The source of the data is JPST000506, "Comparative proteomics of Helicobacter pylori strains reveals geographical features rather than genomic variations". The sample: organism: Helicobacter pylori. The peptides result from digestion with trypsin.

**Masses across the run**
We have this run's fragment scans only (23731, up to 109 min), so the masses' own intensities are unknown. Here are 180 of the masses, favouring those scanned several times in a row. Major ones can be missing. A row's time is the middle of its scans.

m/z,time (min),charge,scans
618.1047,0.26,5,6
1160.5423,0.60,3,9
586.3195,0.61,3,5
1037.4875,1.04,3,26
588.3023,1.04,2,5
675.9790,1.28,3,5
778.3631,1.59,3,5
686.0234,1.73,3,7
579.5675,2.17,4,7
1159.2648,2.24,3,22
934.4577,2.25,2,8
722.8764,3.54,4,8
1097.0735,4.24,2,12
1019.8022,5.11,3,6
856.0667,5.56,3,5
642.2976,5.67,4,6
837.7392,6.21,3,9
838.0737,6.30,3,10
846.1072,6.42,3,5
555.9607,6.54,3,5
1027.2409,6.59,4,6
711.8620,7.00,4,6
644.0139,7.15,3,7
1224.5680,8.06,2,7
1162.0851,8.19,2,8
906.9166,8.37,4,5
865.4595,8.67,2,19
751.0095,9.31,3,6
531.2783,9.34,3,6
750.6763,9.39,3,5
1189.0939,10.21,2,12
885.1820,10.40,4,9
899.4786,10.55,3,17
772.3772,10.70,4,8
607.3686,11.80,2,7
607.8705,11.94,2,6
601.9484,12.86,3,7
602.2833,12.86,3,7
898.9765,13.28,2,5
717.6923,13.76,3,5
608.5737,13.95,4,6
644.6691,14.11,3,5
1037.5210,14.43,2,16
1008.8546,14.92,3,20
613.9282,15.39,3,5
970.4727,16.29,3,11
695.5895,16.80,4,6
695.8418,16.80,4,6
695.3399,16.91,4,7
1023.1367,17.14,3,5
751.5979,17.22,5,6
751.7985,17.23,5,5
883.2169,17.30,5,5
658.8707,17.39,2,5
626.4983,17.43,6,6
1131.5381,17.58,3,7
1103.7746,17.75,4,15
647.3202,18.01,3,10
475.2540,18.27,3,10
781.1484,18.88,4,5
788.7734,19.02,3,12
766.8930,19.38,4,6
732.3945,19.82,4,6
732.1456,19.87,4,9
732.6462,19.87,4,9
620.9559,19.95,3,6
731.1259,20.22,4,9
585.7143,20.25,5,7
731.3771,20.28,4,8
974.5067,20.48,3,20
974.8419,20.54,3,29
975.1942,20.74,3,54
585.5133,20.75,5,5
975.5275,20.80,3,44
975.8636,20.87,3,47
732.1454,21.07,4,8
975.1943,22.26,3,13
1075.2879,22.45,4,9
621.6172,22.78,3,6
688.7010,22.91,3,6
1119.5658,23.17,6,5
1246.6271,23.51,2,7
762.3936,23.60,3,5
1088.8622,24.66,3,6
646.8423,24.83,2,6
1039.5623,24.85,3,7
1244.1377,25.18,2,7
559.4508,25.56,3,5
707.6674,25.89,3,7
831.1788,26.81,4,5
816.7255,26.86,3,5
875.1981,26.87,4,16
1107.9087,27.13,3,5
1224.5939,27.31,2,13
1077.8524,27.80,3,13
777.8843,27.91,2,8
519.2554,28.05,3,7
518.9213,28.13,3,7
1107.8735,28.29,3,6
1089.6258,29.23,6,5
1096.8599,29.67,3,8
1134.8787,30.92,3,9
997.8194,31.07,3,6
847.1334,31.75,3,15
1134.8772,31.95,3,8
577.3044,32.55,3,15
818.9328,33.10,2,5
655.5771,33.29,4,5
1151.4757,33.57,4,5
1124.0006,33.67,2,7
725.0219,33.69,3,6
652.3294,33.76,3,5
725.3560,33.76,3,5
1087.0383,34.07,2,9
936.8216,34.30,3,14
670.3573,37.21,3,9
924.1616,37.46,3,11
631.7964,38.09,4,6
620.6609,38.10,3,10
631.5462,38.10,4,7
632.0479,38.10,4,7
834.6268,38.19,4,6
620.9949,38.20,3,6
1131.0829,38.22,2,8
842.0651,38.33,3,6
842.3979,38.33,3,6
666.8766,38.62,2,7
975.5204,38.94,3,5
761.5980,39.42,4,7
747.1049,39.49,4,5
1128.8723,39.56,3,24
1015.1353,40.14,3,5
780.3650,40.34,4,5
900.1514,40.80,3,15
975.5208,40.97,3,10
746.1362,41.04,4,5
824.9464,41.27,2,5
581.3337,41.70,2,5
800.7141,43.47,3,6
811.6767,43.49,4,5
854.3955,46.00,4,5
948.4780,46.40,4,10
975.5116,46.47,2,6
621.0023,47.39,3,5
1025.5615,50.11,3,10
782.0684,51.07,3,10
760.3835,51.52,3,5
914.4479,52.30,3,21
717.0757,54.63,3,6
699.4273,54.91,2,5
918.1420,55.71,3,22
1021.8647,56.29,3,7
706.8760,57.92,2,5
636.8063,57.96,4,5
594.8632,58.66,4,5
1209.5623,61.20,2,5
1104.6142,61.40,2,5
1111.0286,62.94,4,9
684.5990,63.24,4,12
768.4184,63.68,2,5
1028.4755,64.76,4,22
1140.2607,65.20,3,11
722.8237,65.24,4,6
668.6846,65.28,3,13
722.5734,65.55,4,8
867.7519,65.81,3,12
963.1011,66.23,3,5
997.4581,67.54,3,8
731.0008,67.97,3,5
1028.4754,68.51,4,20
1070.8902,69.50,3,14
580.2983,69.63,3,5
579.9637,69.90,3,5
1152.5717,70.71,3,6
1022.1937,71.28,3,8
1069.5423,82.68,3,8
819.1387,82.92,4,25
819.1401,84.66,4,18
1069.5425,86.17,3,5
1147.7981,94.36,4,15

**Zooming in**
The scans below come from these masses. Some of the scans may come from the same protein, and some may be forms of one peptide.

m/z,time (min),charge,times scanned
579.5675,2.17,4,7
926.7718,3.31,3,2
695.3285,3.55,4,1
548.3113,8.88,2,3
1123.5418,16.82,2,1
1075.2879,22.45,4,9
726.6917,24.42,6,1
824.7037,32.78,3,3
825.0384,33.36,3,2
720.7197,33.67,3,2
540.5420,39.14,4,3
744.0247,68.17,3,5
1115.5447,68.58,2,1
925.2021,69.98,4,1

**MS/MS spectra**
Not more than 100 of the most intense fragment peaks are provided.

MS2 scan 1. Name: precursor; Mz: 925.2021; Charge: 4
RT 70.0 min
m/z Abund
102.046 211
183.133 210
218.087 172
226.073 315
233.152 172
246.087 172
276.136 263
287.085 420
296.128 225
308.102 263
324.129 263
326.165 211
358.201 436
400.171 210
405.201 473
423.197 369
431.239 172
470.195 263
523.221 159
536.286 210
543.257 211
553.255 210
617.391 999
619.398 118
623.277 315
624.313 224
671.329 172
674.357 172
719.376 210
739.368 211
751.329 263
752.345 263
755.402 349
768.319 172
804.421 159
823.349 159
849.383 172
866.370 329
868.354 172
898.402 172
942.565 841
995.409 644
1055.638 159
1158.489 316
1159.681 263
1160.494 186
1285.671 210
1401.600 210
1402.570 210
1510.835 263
Assignments: y5 = 617.391; y8 +PID = 942.565; y9 +L = 1055.638; y21+++ = 804.421; b5 = 623.277; b7 +QD = 866.370; b8 +E = 995.409; b9 +Y = 1158.489; y6-NH3++ = 358.201; b3-H2O = 405.201; int. PID = 326.165
Hits: {"HWVEAQDEYENLFC(+57.02)VVNSHAITLPIDPLFLK": "60%"}

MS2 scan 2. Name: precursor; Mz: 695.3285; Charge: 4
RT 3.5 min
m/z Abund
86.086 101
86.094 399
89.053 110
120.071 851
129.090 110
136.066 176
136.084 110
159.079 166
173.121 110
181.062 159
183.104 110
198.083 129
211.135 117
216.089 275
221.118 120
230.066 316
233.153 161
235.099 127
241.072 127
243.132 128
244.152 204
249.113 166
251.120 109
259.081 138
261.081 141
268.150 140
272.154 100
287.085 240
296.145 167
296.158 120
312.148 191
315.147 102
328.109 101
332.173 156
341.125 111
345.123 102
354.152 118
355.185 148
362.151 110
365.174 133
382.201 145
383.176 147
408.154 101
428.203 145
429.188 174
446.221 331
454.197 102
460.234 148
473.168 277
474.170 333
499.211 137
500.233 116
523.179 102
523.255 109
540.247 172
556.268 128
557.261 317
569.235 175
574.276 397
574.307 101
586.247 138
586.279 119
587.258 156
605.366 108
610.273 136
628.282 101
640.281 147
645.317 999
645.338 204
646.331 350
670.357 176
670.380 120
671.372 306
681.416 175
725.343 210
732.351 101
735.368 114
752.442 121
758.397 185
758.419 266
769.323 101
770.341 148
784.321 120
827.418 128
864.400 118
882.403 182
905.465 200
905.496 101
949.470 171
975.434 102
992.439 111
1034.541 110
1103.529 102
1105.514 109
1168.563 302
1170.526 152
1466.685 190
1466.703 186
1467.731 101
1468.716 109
Assignments: y6 = 645.338; y7 +L = 758.419; y8 +F = 905.496; y9 +E = 1034.541; b6 = 640.281; b7 +E = 769.323; b8 +I = 882.403; b13 = 1466.703; y5-NH3 = 557.261; y10-H2O++ = 574.276; b3-NH3 = 296.158; b4-H2O = 382.201; b8-H2O = 864.400; b13-NH3++ = 725.343; imm. L/I = 86.094
Hits: {"QALSQ(-17.03)EEIQNKVDFMEFLAQNNAK": "10%", "Q(-17.03)ALSQEEIQNKVDFMEFLAQNNAK": "10%", "QALSQEEIQN(-17.03)KVDFMEFLAQNNAK": "10%", "QALSQEEIQ(-17.03)NKVDFMEFLAQNNAK": "5%"}
Too few site-determining ions to place the modification firmly.

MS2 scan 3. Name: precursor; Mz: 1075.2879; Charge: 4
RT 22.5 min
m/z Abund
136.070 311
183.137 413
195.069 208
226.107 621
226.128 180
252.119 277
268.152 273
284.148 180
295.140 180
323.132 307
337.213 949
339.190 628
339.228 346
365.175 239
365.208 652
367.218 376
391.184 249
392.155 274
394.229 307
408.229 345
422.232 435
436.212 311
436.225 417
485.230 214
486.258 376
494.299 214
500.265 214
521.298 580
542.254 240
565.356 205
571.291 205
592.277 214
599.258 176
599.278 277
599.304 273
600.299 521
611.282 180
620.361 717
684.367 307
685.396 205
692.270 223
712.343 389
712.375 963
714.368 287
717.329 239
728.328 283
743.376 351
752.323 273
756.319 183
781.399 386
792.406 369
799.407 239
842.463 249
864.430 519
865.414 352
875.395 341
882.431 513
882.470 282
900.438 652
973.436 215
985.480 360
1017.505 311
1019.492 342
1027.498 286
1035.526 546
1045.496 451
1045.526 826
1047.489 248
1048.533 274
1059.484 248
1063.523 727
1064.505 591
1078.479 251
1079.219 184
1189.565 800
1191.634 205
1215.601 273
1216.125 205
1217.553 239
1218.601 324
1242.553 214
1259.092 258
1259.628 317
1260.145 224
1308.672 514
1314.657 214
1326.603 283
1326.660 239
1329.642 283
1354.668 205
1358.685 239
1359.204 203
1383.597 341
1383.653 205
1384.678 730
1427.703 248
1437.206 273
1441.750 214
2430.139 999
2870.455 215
Assignments: y5 = 592.277; y6 +C(+57.02) = 752.323; y7 +L = 865.414; y10 +IPN = 1189.565; y11 +H = 1326.660; y12 +G = 1383.653; y21 = 2430.139; y21++ = 1215.601; y22++ +S = 1259.092; y30+++ = 1079.219; b5 = 436.225; b6 +Y = 599.304; b7 +L = 712.375; b8 +S = 799.407; b10 +TY = 1063.523; b13 +PGP = 1314.657; b14 +I = 1427.703; b14++ = 714.368; b16++ +GV = 792.406; y9-NH3 = 1059.484; b8-H2O = 781.399; b9-H2O = 882.431; b10-H2O = 1045.496; b12-H2O++ = 600.299; b18-H2O++ = 882.470; a10 = 1035.526; int. NNY = 392.155
Hits: {"IGGHAYLSTYPGPIGVVVSPQLFGLNNYGHIPNLC(+57.02)SLC(+57.02)GR": "90%"}

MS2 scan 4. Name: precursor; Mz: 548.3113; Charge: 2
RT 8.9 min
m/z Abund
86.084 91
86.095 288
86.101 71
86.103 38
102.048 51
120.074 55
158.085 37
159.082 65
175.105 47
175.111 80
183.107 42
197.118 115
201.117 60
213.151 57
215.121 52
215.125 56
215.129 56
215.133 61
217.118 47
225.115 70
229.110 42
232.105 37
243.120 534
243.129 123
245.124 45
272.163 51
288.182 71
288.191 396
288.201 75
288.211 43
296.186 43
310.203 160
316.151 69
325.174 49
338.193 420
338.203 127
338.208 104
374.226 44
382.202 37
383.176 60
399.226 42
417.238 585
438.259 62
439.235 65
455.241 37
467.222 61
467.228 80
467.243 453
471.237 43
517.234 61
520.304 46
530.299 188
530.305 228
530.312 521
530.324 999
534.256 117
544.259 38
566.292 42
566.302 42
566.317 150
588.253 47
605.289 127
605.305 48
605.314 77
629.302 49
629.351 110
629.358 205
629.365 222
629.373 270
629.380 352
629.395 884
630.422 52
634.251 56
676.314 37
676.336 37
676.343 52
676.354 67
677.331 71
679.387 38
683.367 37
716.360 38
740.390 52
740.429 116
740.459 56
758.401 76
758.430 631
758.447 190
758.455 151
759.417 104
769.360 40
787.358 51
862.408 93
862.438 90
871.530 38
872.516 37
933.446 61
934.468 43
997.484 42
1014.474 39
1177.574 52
Assignments: y2 +IR = 288.201; y3 +E = 417.238; y4 +I = 530.324; y5 +V = 629.395; y6 +E = 758.447; y7 +L = 871.530; b3 +(-17.03)-QLL = 338.208; b4 +E = 467.243; b5 +V = 566.317; b6 +I = 679.387; y3-H2O = 399.226; y6-H2O = 740.429; imm. L/I = 86.095
Hits: {"(-17.03)-QLLEVIEIR": "99%"}

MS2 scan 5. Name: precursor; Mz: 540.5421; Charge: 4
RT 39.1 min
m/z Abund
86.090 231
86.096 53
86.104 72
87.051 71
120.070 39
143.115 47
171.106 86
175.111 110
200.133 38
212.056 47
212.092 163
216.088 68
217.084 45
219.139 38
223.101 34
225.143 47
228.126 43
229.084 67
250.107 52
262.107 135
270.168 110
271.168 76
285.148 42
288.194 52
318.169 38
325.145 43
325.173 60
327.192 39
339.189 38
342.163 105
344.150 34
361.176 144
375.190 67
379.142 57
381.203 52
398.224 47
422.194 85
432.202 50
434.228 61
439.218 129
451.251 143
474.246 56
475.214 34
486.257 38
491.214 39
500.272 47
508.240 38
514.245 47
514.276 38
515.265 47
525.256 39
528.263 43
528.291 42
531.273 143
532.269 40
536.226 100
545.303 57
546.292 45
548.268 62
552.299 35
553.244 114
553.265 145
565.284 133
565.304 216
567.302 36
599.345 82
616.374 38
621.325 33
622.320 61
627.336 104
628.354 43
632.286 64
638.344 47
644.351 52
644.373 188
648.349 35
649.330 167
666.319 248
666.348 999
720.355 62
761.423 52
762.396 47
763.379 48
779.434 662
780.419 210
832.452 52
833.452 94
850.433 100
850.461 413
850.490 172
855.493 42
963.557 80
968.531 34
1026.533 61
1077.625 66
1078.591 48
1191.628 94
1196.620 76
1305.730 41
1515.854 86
Assignments: y4 = 565.304; y5 +T = 666.348; y6 +I = 779.434; y7 +A = 850.490; y8 +L = 963.557; y9 +N = 1077.625; y10 +N = 1191.628; y13 +PNL = 1515.854; b6 = 644.373; b9 +PNL = 968.531; b11 +NN = 1196.620; y3-NH3 = 434.228; y4-NH3 = 548.268; y5-H2O = 648.349; y5-NH3 = 649.330; y5-NH3++ = 325.173; y6-H2O = 761.423; y6-NH3 = 762.396; y7-H2O = 832.452; y7-NH3 = 833.452; y11-NH3++ = 644.351; b6-NH3 = 627.336; a2 = 143.115; a6 = 616.374; int. PNLNN = 553.265; imm. L/I = 86.096
Hits: {"VAVFNLPNLNNLAITNYIR": "45%", "VAVFNLPNLNNLAITNYLR": "45%"}
I/L variants: identical fragment masses.

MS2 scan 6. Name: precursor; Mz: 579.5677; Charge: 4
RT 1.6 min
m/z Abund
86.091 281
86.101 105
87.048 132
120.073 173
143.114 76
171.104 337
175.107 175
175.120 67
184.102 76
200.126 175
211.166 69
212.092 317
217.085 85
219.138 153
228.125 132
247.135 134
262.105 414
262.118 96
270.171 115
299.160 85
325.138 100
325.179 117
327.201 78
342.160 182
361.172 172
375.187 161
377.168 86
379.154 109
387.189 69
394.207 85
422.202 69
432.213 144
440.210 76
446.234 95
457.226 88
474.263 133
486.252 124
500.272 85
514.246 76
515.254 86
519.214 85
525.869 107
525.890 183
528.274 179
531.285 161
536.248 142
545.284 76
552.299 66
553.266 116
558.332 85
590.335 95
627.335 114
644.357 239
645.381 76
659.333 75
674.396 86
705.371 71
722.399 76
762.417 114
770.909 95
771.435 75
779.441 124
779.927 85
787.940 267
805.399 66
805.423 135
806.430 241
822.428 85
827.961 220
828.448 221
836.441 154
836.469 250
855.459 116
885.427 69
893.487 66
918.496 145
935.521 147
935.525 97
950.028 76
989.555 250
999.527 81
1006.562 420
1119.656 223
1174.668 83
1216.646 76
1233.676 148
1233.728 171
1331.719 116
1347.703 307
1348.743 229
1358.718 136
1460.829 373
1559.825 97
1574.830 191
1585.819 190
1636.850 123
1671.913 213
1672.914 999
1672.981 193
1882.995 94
Assignments: y1 +R = 175.120; y7 = 935.525; y8 +A = 1006.562; y9 +L = 1119.656; y10 +N = 1233.728; y12 +LN = 1460.829; y13++ +N = 787.940; y14 +P = 1671.913; y14++ = 836.469; y16++ +NL = 950.028; b5 = 531.285; b8 +LPN = 855.459; y4-NH3 = 590.335; y6-NH3 = 805.423; y7-NH3 = 918.496; y8-NH3 = 989.555; y12-NH3++ = 722.399; y13-NH3++ = 779.441; y14-NH3++ = 827.961; b6-NH3 = 627.335
Hits: {"VAVFNLPNLNNLAITNYIRR": "50%", "VAVFNLPNLNNLAITNYLRR": "50%"}
I/L variants: identical fragment masses.

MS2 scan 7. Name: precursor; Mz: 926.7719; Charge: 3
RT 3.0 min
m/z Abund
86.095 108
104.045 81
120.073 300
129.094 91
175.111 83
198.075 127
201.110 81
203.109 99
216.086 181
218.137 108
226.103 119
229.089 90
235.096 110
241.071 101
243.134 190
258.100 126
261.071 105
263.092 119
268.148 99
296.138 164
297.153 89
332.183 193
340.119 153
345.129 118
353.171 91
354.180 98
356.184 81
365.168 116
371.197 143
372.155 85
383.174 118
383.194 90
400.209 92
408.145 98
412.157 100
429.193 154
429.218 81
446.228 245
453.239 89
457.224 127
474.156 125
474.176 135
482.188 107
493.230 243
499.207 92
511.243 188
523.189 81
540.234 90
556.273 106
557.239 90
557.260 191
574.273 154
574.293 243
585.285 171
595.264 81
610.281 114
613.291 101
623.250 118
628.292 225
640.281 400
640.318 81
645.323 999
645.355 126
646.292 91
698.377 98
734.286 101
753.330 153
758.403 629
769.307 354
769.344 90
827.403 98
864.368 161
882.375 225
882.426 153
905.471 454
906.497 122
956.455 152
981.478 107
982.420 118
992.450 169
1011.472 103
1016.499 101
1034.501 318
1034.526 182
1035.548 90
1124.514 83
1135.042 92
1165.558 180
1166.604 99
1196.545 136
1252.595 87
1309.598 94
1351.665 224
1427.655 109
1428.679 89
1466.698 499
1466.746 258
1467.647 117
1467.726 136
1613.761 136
Assignments: y3 +NAK = 332.183; y4 +N = 446.228; y5 +Q = 574.293; y6 +A = 645.323; y7 +L = 758.403; y8 +F = 905.471; y8++ = 453.239; y9 +E = 1034.526; y10 +M = 1165.558; y12 +DF = 1427.655; b4 = 383.194; b5 +Q = 511.243; b6 +E = 640.281; b7 +E = 769.344; b8 +I = 882.426; b10 +QN = 1124.514; b11 +K = 1252.595; b12 +V = 1351.665; b13 +D = 1466.698; b14 +F = 1613.761; y4-NH3 = 429.218; y5-NH3 = 557.260; y6-NH3 = 628.292; y7-NH3++ = 371.197; y9-H2O = 1016.499; y10-H2O++ = 574.273; b5-H2O = 493.230; b6-NH3 = 623.250; b9-H2O = 992.450; int. SQEE = 474.176; imm. L/I = 86.095
Hits: {"(-17.03)-QALSQEEIQNKVDFMEFLAQNNAK": "99%"}

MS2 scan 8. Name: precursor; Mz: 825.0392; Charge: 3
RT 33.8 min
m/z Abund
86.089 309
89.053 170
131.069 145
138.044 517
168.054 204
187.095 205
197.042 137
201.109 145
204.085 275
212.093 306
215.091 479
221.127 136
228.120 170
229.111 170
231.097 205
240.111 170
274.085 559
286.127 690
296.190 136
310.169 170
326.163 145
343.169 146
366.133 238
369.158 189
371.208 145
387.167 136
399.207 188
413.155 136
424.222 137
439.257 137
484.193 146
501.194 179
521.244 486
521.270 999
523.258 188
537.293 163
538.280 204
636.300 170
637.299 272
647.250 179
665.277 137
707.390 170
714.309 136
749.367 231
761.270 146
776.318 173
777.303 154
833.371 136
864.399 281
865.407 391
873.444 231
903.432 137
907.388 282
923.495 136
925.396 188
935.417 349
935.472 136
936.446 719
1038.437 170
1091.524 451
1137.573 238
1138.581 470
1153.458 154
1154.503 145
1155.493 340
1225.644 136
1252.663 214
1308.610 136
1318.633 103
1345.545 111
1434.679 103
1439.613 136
Assignments: y3 +NYK = 424.222; y4 +P = 521.270; y5 +D = 636.300; y7 +DI = 864.399; y10 +GVA = 1091.524; y13 +DVE = 1434.679; b10 = 1154.503; b13 +VEG = 1439.613; a2 = 221.127
Hits: {"FTLGDM(+15.99)NMLDVEGVADIDPNYK": "50%", "FTLGDMNM(+15.99)LDVEGVADIDPNYK": "35%"}
Too few site-determining ions to place the modification firmly.

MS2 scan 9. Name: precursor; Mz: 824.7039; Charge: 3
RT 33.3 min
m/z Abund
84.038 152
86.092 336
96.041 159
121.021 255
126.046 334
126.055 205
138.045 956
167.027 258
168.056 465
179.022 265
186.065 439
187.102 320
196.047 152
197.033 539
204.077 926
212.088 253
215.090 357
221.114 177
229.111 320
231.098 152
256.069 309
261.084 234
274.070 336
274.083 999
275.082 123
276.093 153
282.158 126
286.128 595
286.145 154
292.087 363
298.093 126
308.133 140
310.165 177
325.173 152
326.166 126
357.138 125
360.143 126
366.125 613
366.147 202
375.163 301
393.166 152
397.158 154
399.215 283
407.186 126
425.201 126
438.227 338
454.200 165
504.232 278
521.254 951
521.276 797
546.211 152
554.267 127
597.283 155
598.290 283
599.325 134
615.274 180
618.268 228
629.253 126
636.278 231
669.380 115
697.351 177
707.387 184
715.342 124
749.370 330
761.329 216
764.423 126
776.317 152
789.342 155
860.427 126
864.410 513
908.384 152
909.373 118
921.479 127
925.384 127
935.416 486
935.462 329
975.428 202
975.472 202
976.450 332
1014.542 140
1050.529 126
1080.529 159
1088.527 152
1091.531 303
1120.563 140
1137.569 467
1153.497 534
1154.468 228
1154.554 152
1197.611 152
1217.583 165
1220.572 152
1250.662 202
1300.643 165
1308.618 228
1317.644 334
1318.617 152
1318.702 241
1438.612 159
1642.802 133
Assignments: y4 = 521.276; y6 +ID = 749.370; y7 +D = 864.410; y8 +A = 935.462; y10 +GV = 1091.531; y11 +E = 1220.572; b8 = 925.384; b10 +LD = 1153.497; b13 +VEG = 1438.612; y3-NH3 = 407.186; b7-H2O = 776.317
Hits: {"FTLGDMEMLDVEGVADIDPNYK": "45%", "FTLGDMEMLDVEGVADLDPNYK": "45%"}
I/L variants: identical fragment masses.

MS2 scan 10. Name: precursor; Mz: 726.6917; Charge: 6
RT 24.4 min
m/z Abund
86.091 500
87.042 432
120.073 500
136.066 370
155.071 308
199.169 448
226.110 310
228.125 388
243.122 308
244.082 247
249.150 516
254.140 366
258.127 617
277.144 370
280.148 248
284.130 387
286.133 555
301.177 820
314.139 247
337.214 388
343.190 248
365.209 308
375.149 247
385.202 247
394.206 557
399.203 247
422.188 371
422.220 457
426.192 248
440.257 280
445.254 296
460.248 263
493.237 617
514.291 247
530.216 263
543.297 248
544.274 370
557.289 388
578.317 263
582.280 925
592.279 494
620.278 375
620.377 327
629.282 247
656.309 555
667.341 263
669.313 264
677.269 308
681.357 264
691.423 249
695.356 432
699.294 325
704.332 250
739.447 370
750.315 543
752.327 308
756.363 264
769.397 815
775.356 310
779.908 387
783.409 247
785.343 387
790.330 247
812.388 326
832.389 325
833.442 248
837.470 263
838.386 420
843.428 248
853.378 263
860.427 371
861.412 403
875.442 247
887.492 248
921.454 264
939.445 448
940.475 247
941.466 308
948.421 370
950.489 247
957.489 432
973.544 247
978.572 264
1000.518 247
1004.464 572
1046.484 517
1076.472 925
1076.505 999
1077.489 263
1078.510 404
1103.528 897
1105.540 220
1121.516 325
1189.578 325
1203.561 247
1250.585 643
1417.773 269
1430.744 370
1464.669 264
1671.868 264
Assignments: y5 = 592.279; y6 +C(+57.02) = 752.327; y9 +PNL = 1076.505; y10 +I = 1189.578; y18++ = 1046.484; b4 = 422.220; b6 +AY = 656.309; b7 +L = 769.397; b7++ = 385.202; b9 +ST = 957.489; y3-NH3 = 375.149; y22-NH3++ = 1250.585
Hits: {"(+57.02)-IGGHAYLSTYPGPIGVVVSPQLFGLNNYGHIPNLC(+57.02)SLC(+57.02)GR": "35%"}

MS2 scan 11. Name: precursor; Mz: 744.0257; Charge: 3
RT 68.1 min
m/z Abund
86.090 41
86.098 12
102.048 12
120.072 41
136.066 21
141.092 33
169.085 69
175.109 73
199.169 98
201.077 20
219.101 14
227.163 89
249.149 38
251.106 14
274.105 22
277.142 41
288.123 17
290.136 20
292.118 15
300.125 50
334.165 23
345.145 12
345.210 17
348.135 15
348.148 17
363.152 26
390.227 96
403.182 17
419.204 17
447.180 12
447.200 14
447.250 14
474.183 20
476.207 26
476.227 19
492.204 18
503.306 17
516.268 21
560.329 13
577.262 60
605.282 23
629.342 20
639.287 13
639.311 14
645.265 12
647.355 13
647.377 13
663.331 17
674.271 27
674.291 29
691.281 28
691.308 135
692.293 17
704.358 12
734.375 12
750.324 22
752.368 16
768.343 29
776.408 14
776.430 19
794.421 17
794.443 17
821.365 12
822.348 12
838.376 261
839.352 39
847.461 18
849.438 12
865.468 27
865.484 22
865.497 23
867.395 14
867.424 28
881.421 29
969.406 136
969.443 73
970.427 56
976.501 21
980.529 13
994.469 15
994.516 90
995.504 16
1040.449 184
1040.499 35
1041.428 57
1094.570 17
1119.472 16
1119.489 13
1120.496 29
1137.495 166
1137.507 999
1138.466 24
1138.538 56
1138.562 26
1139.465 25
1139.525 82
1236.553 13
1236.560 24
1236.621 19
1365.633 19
Assignments: y3 +WDR = 476.227; y4 +T = 577.262; y5 +N = 691.308; y6 +F = 838.376; y7 +M = 969.443; y8 +A = 1040.449; y9 +P = 1137.507; y10 +V = 1236.560; y11 +E = 1365.633; b6 = 647.377; b7 +F = 794.443; b8 +A = 865.484; b9 +E = 994.516; y5-NH3 = 674.291; y6-NH3 = 821.365; y7-H2O++ = 476.207; y9-H2O = 1119.489; y9-NH3 = 1120.496; b7-H2O = 776.430; b8-H2O = 847.461; b9-H2O = 976.501; int. PAMF = 447.200; imm. L/I = 86.098
Hits: {"IIYLGSFAEVPAMFNTWDR": "99%"}

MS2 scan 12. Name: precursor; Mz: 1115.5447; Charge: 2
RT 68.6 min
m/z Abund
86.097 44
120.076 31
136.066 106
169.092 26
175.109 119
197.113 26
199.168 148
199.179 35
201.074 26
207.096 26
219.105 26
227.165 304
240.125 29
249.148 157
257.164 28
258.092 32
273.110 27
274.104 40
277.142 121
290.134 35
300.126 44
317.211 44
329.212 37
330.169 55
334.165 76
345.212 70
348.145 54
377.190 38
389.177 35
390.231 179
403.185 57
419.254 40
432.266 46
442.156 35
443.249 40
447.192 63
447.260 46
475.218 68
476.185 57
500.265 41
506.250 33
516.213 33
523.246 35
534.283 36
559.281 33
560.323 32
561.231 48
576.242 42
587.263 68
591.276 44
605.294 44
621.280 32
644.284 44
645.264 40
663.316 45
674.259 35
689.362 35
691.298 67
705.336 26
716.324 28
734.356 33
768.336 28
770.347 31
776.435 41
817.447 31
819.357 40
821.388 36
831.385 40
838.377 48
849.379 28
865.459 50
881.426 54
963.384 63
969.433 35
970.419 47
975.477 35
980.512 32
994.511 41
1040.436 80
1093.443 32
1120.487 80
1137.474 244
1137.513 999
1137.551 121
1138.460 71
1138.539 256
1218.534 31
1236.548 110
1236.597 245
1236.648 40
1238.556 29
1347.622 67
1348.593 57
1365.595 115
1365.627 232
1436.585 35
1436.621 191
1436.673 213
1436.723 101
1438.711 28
The same neutral mass as scan 11, at another charge and at about the same time. Shared peaks include scan 11's b9, y6, y7, y9 and y11.
Assignments: y6 = 838.377; y7 +M = 969.433; y9 +PA = 1137.513; y10 +V = 1236.597; y11 +E = 1365.627; y12 +A = 1436.673; b3 +IIY = 390.231; b9 = 994.511; y9-NH3 = 1120.487; y11-H2O = 1347.622; y11-NH3 = 1348.593; b7-H2O = 776.435; a2 = 199.179; int. IYLG = 447.260; imm. L/I = 86.097
Hits: {"IIYLGSFAEVPAMFNTWDR": "90%"}

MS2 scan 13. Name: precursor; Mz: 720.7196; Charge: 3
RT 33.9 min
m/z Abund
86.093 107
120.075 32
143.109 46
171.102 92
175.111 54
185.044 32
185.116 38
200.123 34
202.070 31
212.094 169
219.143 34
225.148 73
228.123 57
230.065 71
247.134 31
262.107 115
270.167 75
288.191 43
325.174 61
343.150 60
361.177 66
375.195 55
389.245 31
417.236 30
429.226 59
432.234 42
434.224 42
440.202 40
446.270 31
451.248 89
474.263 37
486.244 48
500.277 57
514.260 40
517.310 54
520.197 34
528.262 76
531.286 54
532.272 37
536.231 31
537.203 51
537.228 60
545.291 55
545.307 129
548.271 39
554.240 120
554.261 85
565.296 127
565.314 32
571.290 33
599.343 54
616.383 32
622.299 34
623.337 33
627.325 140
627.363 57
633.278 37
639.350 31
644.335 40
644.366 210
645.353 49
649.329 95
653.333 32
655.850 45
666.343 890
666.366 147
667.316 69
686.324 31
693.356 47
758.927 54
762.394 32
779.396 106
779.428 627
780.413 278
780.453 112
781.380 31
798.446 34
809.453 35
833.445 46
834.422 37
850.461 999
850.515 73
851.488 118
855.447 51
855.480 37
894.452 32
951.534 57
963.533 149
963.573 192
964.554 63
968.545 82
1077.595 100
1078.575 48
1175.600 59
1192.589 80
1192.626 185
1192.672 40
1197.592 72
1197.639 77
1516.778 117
Assignments: y4 = 565.314; y5 +T = 666.366; y6 +I = 779.428; y8 +LA = 963.573; y9 +N = 1077.595; y10 +N(+0.98) = 1192.626; b5 = 531.286; b6 +L = 644.366; b8 +PN = 855.480; b9 +L = 968.545; b11 +N(+0.98)N = 1197.639; y5-NH3 = 649.329; y5-NH3++ = 325.174; y7-NH3 = 833.445; y7-NH3++ = 417.236; y10-NH3 = 1175.600; b5-NH3 = 514.260; b9-NH3 = 951.534; a6 = 616.383
Hits: {"VAVFNLPNLN(+0.98)NLAITNYIR": "35%", "VAVFNLPNLN(+0.98)NLAITNYLR": "35%", "VAVFNLPNLNN(+0.98)LAITNYIR": "25%"}

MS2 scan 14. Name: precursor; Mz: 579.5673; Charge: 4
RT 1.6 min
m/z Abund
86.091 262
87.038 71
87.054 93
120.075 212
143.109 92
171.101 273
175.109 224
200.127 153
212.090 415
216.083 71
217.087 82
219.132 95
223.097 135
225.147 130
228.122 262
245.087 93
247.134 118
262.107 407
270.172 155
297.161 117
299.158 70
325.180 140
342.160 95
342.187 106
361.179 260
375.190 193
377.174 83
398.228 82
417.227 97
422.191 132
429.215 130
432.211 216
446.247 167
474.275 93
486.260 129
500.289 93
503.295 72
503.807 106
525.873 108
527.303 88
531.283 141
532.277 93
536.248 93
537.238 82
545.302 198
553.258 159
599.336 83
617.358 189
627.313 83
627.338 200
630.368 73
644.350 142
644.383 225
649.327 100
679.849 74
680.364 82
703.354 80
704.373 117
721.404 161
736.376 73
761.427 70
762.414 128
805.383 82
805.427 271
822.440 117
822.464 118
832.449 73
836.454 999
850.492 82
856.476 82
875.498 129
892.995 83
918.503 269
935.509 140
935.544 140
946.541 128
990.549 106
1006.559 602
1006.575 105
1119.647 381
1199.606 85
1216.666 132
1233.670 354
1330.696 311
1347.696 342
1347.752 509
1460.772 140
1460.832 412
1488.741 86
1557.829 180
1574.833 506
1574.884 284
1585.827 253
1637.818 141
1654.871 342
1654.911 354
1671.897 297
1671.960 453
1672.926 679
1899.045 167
Assignments: y5 = 721.404; y6 +T = 822.464; y7 +I = 935.544; y8 +A = 1006.575; y9 +L = 1119.647; y10++ +N = 617.358; y11 +N = 1347.752; y12 +L = 1460.832; y13 +N = 1574.884; y14 +P = 1671.960; y14++ = 836.454; y15++ +L = 892.995; y16 +N = 1899.045; b5 = 531.283; b6 +L = 644.383; y5-NH3 = 704.373; y6-NH3 = 805.427; y7-NH3 = 918.503; y10-NH3 = 1216.666; y13-NH3 = 1557.829; y14-NH3 = 1654.911; b6-NH3 = 627.338; a5 = 503.295; imm. N = 87.054
Hits: {"VAVFNLPNLNNLAITNYIRR": "50%", "VAVFNLPNLNNLAITNYLRR": "50%"}
I/L variants: identical fragment masses.

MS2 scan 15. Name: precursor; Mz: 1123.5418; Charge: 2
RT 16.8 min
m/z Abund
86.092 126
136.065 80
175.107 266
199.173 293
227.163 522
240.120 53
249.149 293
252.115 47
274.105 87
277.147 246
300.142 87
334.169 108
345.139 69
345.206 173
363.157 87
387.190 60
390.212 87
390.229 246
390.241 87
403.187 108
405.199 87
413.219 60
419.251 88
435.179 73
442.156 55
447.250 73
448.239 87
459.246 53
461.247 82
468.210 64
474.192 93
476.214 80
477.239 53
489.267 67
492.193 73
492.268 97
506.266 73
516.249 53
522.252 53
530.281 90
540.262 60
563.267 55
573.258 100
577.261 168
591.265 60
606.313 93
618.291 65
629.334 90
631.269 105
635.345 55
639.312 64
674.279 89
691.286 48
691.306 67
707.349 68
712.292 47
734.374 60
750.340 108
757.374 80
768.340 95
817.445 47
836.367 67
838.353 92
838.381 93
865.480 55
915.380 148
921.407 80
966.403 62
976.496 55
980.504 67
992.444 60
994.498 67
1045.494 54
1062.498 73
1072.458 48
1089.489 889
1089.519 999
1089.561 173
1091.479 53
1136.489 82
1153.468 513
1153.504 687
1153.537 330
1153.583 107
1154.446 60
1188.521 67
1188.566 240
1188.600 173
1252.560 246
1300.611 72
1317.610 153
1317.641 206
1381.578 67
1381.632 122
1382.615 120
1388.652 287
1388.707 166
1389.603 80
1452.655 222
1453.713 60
Compared with scan 12, the neutral mass is about 15.99 Da heavier. The peaks in common include scan 12's b3 and y6. Moved by the same mass: scan 12's y9 to 1153.504, y11 to 1381.632, y12 to 1452.655.
Assignments: y5 = 691.306; y6 +F = 838.381; y9 +PAM(+15.99) = 1153.504; y9++ = 577.261; y10 +V = 1252.560; y11 +E = 1381.632; y12 +A = 1452.655; b3 +IIY = 390.241; b8 = 865.480; y5-NH3 = 674.279; y9-NH3 = 1136.489; y10-NH3++ = 618.291; y11-CH4SO = 1317.610; y12-CH4SO = 1388.652; b9-H2O = 976.496
Hits: {"IIYLGSFAEVPAM(+15.99)FNTWDR": "90%"}

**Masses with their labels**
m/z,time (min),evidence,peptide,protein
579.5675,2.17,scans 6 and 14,VAVFNLPNLNNLAITNYIRR (I or L uncertain),cagA
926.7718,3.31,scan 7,(-17.03)-QALSQEEIQNKVDFMEFLAQNNAK,cagA
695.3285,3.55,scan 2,QALSQ(-17.03)EEIQNKVDFMEFLAQNNAK (only a guess),"cagA, if the peptide is right"
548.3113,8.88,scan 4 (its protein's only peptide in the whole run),(-17.03)-QLLEVIEIR,nuoM (rests on one peptide)
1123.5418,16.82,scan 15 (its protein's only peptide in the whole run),IIYLGSFAEVPAM(+15.99)FNTWDR,ABC transporter substrate-binding protein (A0AAE7TS00) (rests on one peptide)
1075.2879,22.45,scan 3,IGGHAYLSTYPGPIGVVVSPQLFGLNNYGHIPNLC(+57.02)SLC(+57.02)GR,Iron-sulfur cluster-binding protein (A0A7K1P1Y3)
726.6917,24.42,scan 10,(+57.02)-IGGHAYLSTYPGPIGVVVSPQLFGLNNYGHIPNLC(+57.02)SLC(+57.02)GR (only a guess),"Iron-sulfur cluster-binding protein (A0A7K1P1Y3), if the peptide is right"
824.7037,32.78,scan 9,FTLGDMEMLDVEGVADIDPNYK (I or L uncertain),cagA
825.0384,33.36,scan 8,FTLGDM(+15.99)NMLDVEGVADIDPNYK (site uncertain),a variant or close relative of cagA
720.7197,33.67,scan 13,VAVFNLPNLN(+0.98)NLAITNYIR (site uncertain),cagA
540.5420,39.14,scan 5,VAVFNLPNLNNLAITNYIR (I or L uncertain),cagA
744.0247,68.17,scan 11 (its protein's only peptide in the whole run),IIYLGSFAEVPAMFNTWDR,ABC transporter substrate-binding protein (A0AAE7TS00) (rests on one peptide)
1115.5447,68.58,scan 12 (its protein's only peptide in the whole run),IIYLGSFAEVPAMFNTWDR,ABC transporter substrate-binding protein (A0AAE7TS00) (rests on one peptide)
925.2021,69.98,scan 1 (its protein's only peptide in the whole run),HWVEAQDEYENLFC(+57.02)VVNSHAITLPIDPLFLK (uncertain),"trpS, if the peptide is right (rests on one peptide)"

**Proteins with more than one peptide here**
- Scans 5, 6, 7, 8, 9, 13 and 14: 5 peptides of Cytotoxin associated protein A (cagA, Q60FQ7) or of its close relatives. Scan 2 may belong here too.